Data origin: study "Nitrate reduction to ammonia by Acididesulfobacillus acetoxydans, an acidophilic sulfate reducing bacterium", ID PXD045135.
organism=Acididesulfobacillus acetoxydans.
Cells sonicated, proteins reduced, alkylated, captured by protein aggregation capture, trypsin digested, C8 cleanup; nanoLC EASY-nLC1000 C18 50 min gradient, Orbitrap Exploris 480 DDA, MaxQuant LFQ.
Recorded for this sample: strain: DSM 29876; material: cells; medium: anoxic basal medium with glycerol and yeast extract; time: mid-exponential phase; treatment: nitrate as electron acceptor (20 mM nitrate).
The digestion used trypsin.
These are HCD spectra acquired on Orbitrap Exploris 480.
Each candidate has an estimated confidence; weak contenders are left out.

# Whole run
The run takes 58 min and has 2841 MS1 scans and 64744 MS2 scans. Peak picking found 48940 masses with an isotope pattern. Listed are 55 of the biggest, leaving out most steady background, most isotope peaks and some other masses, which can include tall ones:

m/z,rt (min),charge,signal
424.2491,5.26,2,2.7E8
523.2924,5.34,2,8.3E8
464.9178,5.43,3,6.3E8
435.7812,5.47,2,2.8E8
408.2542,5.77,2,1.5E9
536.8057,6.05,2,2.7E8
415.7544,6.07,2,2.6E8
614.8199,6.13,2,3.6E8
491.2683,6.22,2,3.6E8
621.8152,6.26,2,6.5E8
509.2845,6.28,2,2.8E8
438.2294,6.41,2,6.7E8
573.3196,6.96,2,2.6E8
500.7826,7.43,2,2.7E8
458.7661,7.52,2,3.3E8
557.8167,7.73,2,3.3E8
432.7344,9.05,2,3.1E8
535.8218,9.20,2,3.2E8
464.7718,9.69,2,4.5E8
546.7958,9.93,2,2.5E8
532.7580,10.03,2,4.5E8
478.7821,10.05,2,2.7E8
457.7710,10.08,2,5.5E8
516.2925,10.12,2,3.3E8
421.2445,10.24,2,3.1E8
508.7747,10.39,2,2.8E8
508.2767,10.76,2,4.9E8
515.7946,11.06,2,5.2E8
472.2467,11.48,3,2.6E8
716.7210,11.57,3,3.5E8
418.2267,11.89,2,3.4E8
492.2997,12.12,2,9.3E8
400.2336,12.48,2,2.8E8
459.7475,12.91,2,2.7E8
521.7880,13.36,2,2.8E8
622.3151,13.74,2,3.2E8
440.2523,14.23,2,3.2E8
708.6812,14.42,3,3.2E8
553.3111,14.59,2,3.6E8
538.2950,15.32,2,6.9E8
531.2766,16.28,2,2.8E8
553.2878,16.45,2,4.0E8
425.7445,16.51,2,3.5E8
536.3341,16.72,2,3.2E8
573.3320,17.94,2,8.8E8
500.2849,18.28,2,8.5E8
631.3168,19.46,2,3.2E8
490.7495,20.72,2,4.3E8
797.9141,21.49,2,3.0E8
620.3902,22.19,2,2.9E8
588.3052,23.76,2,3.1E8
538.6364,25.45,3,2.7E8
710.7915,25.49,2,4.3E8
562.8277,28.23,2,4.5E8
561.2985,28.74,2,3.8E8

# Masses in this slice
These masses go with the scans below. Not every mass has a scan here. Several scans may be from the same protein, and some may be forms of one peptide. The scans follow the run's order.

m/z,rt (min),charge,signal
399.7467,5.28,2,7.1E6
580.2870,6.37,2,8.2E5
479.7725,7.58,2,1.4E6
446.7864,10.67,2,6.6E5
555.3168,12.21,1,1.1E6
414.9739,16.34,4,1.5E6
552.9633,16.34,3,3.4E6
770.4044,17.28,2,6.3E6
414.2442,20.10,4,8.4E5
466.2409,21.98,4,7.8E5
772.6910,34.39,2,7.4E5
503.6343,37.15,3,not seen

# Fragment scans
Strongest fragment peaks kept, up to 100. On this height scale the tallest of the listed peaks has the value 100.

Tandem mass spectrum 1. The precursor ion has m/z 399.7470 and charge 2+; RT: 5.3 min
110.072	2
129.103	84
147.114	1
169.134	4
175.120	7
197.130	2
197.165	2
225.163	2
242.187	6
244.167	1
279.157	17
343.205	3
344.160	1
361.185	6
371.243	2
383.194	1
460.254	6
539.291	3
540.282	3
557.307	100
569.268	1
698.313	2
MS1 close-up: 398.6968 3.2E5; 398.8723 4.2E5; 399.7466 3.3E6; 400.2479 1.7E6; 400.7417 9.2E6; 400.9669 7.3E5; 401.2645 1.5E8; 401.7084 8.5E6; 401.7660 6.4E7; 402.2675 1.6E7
Peptide call: LKPVGER
Reliability: 99%
From: Putative gluconeogenesis factor (DEACI_0316, A0A8S0W6B2)
Interpreted peaks:
internal-PV-CO	169.134
y1	175.120
internal-PV	197.130
b2-NH3	225.163
b2	242.187
y5²⁺	279.157
y6²⁺	343.205
y3-NH3	344.160
y3	361.185
internal-PVGE	383.194
y4	460.254
y5-H2O	539.291
y5-NH3	540.282
y5	557.307

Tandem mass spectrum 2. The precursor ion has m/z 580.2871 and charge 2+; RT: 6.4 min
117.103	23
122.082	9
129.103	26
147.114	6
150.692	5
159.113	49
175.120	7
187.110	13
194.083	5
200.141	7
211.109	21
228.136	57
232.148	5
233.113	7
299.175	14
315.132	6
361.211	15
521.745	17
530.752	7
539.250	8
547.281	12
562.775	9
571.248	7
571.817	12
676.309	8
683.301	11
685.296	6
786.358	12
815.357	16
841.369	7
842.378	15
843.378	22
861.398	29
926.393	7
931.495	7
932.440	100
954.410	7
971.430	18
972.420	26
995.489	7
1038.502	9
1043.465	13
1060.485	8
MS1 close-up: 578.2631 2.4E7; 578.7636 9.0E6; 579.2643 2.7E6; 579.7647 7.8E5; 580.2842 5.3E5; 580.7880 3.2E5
Peptide call: VQAGQEGEKDV
Reliability: 99%
From: 4Fe-4S ferredoxin, iron-sulfur binding protein (DEACI_2406, A0A8S0W3I9)
Interpreted peaks:
a2	200.141
b2-NH3	211.109
b2	228.136
y2	233.113
b3	299.175
internal-GQE	315.132
y3	361.211
b10²⁺	521.745
y10²⁺	530.752
y5	547.281
y6	676.309
y7-H2O	786.358
y8-H2O	843.378
y8	861.398
y9	932.440
y10-NH3	1043.465
y10	1060.485

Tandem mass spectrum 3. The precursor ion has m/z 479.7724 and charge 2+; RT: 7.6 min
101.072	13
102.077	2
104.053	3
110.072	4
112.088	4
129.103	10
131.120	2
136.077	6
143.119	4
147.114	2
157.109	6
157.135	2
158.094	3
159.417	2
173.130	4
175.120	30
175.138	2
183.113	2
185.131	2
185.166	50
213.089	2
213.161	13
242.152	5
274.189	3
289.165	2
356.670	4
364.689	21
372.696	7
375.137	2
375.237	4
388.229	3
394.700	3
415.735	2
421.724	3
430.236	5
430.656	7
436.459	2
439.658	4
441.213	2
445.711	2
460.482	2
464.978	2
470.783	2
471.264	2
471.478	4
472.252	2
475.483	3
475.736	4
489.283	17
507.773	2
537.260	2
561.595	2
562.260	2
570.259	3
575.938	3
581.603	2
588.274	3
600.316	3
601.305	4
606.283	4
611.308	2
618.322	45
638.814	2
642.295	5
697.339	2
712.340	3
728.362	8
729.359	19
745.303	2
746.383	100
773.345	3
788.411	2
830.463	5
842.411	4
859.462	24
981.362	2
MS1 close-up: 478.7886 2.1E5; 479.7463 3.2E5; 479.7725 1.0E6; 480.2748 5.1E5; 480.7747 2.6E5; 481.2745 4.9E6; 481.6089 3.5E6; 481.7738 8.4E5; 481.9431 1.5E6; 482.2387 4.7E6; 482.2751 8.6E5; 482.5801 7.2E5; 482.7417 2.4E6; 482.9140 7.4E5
Peptide call: VLQENTVR
Reliability: 99%
From: HTH-type transcriptional regulatory protein TyrR (DEACI_0614, A0A8S0W1V2)
Interpreted peaks:
imm Q	101.072
imm Q M+1	102.077
imm R-NH3	112.088
y1-H2O	157.109
y1-NH3	158.094
y1	175.120
a2	185.166
b2	213.161
internal-LQ	242.152
y2	274.189
y6-H2O²⁺	364.689
y3	375.237
y7-NH3²⁺	421.724
y7²⁺	430.236
precursor-NH3²⁺	471.264
y4-NH3	472.252
y4	489.283
y5-H2O	600.316
y5-NH3	601.305
y5	618.322
y6-NH3	729.359
y6	746.383
y7	859.462

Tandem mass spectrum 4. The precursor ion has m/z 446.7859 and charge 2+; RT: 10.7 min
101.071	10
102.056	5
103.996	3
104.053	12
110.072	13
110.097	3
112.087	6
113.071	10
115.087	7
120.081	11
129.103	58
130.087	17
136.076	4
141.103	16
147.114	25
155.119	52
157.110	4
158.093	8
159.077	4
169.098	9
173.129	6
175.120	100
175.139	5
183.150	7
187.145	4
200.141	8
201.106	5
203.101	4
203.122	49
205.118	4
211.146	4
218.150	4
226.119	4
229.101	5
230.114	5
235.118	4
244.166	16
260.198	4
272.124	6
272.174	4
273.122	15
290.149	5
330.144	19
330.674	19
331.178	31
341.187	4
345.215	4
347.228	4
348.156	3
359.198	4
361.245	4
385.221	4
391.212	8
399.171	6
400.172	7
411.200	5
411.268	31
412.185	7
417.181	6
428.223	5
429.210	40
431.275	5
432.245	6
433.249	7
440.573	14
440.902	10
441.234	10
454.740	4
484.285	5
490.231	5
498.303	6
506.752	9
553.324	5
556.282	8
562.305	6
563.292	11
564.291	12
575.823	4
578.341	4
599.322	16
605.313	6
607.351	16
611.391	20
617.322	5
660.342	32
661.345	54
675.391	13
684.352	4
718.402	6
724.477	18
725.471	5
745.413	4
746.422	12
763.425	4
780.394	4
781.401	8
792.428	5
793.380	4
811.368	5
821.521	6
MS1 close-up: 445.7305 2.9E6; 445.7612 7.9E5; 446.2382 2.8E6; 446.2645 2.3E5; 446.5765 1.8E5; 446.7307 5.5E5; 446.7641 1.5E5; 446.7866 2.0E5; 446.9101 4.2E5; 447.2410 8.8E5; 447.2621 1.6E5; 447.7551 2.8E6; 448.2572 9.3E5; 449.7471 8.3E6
Peptide call: APILHTLK
Reliability: 90%
From: HTH-type transcriptional regulatory protein TyrR (DEACI_0614, A0A8S0W1V2)
Interpreted peaks:
imm H	110.072
y1-H2O	129.103
y1-NH3	130.087
a2	141.103
y1	147.114
b2	169.098
y2	260.198
y3	361.245
y7²⁺	411.268
y4	498.303
y5	611.391
y6	724.477
y7	821.521

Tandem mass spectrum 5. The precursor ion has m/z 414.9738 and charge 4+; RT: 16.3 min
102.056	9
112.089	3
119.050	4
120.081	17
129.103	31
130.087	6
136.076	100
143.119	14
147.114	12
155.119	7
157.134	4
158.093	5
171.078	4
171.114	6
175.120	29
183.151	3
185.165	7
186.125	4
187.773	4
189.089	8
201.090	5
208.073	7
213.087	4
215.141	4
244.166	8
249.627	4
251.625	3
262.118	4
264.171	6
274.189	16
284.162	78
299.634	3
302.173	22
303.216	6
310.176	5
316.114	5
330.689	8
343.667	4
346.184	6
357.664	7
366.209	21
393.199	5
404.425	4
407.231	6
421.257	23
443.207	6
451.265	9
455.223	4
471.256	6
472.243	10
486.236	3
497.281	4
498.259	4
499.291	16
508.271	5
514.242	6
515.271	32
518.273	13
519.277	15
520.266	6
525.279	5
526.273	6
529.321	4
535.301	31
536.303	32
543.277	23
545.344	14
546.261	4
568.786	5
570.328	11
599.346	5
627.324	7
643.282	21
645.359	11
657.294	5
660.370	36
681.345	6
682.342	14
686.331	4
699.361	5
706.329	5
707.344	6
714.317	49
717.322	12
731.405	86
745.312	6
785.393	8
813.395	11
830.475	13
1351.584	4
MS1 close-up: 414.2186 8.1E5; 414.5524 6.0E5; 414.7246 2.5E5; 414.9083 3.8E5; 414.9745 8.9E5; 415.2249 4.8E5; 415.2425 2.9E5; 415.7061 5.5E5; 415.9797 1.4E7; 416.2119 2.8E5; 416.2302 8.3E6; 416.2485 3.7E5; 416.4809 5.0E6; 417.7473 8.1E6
Peptide call: IGDRNAEAVADELKR
Reliability: 99%
From: Probable chemoreceptor glutamine deamidase CheD (cheD, A0A8S0W598)
Interpreted peaks:
imm E	102.056
imm R-NH3	112.089
a2	143.119
y1-NH3	158.093
b2	171.114
y1	175.120
y4-H2O²⁺	264.171
y2	303.216
internal-ADE	316.114
y5²⁺	330.689
y6²⁺	366.209
y7-NH3²⁺	407.231
y8²⁺	451.265
b9-NH3²⁺	455.223
y14³⁺	515.271
y4	545.344
b6	627.324
y5	660.370
y6	731.405
y7	830.475
Further peaks fit a co-eluting peptide: KVDEAYNFVR [z=3] - y2 274.189, y3 421.257, b4 472.243, y4 535.301, b5 543.277

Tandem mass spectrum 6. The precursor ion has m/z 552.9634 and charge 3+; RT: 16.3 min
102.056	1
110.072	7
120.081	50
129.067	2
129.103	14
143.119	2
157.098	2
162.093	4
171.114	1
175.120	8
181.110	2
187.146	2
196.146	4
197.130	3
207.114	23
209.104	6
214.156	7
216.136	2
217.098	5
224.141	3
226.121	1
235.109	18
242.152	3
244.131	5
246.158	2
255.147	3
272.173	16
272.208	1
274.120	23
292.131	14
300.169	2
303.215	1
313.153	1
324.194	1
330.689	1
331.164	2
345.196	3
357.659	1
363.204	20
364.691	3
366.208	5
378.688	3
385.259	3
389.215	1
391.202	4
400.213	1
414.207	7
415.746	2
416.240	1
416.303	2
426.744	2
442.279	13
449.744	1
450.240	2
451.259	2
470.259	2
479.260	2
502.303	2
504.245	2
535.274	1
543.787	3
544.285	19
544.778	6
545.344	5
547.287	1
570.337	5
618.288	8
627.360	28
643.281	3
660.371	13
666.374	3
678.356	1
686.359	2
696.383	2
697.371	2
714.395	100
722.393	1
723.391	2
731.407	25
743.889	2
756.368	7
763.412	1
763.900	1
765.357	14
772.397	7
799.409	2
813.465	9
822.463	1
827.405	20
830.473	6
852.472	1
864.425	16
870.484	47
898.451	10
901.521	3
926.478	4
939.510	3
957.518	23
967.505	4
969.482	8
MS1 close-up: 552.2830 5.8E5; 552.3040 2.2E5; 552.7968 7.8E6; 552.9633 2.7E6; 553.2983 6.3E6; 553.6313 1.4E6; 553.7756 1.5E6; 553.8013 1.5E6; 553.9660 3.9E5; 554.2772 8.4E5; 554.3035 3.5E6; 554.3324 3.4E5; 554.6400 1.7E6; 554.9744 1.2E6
Same neutral mass as scan 5, at another charge and at about the same time. Recurring here: that scan's y2, y4, y5, y5²⁺, y6, y6²⁺, y7 and y8²⁺.
Peptide call: IGDRNAEAVADELKR
Reliability: 99%
From: Probable chemoreceptor glutamine deamidase CheD (cheD, A0A8S0W598)
Interpreted peaks:
imm E	102.056
a2	143.119
b2	171.114
y1	175.120
y2	303.215
y5²⁺	330.689
y6²⁺	366.208
b7²⁺	378.688
b8²⁺	414.207
y7²⁺	415.746
y3	416.303
y8²⁺	451.259
y4	545.344
precursor-NH3³⁺	547.287
y5	660.371
y6	731.407
y13²⁺	743.889
b7	756.368
y14²⁺	772.397
a8	799.409
b8	827.405
y7	830.473
y8	901.521
b9	926.478
Further peaks fit a co-eluting peptide: FSGVSGQGLPR [z=2] - b2 235.109, y2 272.173, b3 292.131, y3 385.259, b4 391.202, y4 442.279, y5 570.337, y6 627.360, y7 714.395, y8 813.465, y9 870.484, y10 957.518

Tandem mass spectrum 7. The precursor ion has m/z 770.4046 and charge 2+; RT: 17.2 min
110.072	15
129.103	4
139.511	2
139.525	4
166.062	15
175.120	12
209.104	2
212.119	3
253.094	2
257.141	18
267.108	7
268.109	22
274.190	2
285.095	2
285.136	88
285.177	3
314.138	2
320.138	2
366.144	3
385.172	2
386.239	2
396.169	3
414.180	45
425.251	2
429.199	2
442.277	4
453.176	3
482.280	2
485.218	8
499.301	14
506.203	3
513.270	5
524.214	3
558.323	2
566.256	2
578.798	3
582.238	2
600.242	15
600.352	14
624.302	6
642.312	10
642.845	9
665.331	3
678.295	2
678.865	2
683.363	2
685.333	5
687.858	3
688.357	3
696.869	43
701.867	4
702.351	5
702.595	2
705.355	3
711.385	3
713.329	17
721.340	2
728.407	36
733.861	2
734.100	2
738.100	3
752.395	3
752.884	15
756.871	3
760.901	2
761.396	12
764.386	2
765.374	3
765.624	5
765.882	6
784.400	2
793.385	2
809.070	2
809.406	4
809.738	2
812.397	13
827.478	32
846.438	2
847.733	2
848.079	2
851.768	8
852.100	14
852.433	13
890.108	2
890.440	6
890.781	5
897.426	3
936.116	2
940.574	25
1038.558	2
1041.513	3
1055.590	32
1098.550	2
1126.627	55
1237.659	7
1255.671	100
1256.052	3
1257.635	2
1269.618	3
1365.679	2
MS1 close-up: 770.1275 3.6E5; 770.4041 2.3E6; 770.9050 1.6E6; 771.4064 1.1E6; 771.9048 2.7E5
Peptide call: FHEADLVQTGPAVR
Reliability: 99%
From: Putative gluconeogenesis factor (DEACI_0316, A0A8S0W6B2)
Interpreted peaks:
imm H	110.072
y1	175.120
a2	257.141
internal-HE	267.108
y2	274.190
b2	285.136
b3-H2O	396.169
b3	414.180
y4-NH3	425.251
internal-EADL	429.199
y4	442.277
internal-HEAD	453.176
b4	485.218
y5	499.301
b5-H2O	582.238
b5	600.242
y6	600.352
a6	685.333
y13-H2O²⁺	687.858
y13-NH3²⁺	688.357
y13²⁺	696.869
y7-NH3	711.385
b6	713.329
y7	728.407
precursor-H2O²⁺	761.396
a7	784.400
b7	812.397
y8	827.478
y10-NH3	1038.558
b9	1041.513
y10	1055.590
y11	1126.627
y12-H2O	1237.659
y12	1255.671
b13	1365.679

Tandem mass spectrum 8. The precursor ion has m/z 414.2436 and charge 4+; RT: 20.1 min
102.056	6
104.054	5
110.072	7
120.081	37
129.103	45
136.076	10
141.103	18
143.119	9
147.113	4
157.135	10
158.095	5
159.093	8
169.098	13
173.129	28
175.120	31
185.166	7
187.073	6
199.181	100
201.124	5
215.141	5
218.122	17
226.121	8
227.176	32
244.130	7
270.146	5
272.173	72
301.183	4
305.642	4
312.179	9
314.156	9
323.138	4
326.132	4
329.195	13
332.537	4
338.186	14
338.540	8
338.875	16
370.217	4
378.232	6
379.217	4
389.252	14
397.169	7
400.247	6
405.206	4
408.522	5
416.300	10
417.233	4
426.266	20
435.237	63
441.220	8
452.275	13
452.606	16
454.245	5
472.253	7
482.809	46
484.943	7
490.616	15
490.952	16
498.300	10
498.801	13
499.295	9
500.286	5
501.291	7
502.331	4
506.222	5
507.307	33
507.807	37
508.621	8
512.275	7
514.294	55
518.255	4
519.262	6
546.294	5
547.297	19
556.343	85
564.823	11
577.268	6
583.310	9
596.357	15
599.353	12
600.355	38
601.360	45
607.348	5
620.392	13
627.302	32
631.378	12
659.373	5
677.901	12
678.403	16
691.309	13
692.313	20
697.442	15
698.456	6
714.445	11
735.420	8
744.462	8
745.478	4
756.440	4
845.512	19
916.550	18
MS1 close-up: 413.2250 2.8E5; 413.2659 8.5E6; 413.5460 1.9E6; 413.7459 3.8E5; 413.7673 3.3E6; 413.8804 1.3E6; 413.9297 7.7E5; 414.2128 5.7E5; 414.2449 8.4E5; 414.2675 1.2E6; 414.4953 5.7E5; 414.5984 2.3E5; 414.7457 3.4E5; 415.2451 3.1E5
Peptide call: IADDKFIVRPGIPGR
Reliability: 99%
From: VanW like protein (DEACI_1500, A0A8S0XX91)
Interpreted peaks:
imm F	120.081
a2	157.135
y1-NH3	158.095
y1	175.120
y3	329.195
b4-H2O	397.169
y8²⁺	426.266
y12³⁺	452.275
y12³⁺ M+1	452.606
y9²⁺	482.809
y13³⁺	490.616
y13³⁺ M+1	490.952
y14³⁺	514.294
y10²⁺	556.343
y6	596.357
y11²⁺	620.392
y12²⁺	677.901
y12²⁺ M+1	678.403
y13²⁺	735.420

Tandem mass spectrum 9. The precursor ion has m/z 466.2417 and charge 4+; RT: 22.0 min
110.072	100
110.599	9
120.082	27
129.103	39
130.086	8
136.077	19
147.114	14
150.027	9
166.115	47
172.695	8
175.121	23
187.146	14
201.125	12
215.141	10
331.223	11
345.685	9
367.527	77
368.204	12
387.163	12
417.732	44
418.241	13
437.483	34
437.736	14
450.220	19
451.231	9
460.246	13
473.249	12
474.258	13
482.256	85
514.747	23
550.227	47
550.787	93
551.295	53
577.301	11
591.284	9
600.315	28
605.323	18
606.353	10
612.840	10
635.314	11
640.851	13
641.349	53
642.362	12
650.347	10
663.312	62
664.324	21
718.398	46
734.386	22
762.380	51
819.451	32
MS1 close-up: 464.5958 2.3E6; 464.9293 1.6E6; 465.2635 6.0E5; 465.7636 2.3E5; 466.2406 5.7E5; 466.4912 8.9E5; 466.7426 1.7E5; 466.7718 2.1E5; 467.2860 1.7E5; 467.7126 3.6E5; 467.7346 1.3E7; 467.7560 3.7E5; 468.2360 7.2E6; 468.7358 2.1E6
Peptide call: DRDYLVHEVAFADRR
Reliability: 99%
From: CRISPR-associated protein, TM1812 family (DEACI_0123, A0A8S0VYA6)
Interpreted peaks:
imm H	110.072
imm F	120.082
imm Y	136.077
y2²⁺	166.115
y1	175.121
y2	331.223
y9³⁺	367.527
y6²⁺	368.204
b3	387.163
y7²⁺	417.732
y14⁴⁺	437.483
y14⁴⁺ M+1	437.736
b7²⁺	450.220
y8-H2O²⁺	473.249
y8²⁺	482.256
b8²⁺	514.747
b4	550.227
y9²⁺	550.787
b10-NH3²⁺	591.284
y10²⁺	600.315
a5	635.314
b5	663.312
b11-H2O²⁺	664.324
a6	734.386
b6	762.380

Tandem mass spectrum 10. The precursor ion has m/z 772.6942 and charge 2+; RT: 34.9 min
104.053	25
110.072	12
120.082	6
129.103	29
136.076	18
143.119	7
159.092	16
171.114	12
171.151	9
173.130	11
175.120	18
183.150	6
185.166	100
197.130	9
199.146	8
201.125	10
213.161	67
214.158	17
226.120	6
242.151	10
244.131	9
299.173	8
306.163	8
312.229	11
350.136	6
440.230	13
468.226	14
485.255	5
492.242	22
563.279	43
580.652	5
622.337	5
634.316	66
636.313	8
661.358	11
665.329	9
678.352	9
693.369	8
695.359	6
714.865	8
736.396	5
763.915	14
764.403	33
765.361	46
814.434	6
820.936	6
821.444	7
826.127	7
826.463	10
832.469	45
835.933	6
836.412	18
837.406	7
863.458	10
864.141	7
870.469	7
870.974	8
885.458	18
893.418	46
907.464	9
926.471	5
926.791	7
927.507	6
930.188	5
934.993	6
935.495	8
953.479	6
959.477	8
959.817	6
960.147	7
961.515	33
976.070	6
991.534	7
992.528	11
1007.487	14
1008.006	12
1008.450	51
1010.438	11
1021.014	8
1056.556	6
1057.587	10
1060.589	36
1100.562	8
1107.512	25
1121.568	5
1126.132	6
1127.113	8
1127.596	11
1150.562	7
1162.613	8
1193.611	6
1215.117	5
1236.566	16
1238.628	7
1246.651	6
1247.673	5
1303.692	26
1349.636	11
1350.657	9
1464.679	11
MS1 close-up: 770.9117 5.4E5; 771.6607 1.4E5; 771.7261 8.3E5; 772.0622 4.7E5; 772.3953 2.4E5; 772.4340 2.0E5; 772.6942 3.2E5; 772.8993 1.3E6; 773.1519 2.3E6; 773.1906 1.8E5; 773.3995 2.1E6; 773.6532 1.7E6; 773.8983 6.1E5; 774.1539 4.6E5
Peptide call: no peptide assigned
Seems to contain ions of: IVVAYDKTGKPITTHDLEVDGAMAAWMR [z=4] - y1 175.120, b2 213.161, b3 312.229, y3 492.242, y4 563.279, y5 634.316, b6 661.358, y8 893.418, y10 1107.512, y12 1349.636

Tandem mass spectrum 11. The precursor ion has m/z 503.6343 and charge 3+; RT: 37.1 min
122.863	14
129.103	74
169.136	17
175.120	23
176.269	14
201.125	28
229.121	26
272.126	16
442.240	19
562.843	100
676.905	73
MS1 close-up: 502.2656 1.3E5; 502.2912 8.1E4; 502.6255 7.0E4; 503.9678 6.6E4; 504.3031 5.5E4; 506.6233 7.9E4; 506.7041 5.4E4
Peptide call: GVDLPVIIEELRR
Reliability: 90%
From: 4Fe-4S ferredoxin, iron-sulfur binding protein (DEACI_2406, A0A8S0W3I9)
Interpreted peaks:
a2	129.103
y1	175.120
b3	272.126
y9²⁺	562.843
y11²⁺	676.905

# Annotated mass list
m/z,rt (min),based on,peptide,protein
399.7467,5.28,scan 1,LKPVGER,Putative gluconeogenesis factor (A0A8S0W6B2)
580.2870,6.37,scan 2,VQAGQEGEKDV,"4Fe-4S ferredoxin, iron-sulfur binding protein (A0A8S0W3I9)"
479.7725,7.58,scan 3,VLQENTVR,HTH-type transcriptional regulatory protein TyrR (A0A8S0W1V2)
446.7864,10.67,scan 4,APILHTLK,HTH-type transcriptional regulatory protein TyrR (A0A8S0W1V2)
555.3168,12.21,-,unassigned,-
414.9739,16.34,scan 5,IGDRNAEAVADELKR,cheD
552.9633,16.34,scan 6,IGDRNAEAVADELKR,cheD
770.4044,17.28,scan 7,FHEADLVQTGPAVR,Putative gluconeogenesis factor (A0A8S0W6B2)
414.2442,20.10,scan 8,IADDKFIVRPGIPGR,VanW like protein (A0A8S0XX91)
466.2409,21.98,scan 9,DRDYLVHEVAFADRR,"CRISPR-associated protein, TM1812 family (A0A8S0VYA6)"
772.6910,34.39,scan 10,unassigned,-
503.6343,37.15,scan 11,GVDLPVIIEELRR,"4Fe-4S ferredoxin, iron-sulfur binding protein (A0A8S0W3I9)"

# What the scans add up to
- Scans 1 and 7: 2 peptides of Putative gluconeogenesis factor (DEACI_0316, A0A8S0W6B2). These scans cover residues 402-415 and 432-438 of its 455 residues.
- Scans 2 and 11: 2 peptides of 4Fe-4S ferredoxin, iron-sulfur binding protein (DEACI_2406, A0A8S0W3I9). These scans cover residues 70-82 and 164-174 of its 174 residues.
- Scans 3 and 4: 2 peptides of HTH-type transcriptional regulatory protein TyrR (DEACI_0614, A0A8S0W1V2). These scans cover residues 139-146 and 329-336 of its 656 residues.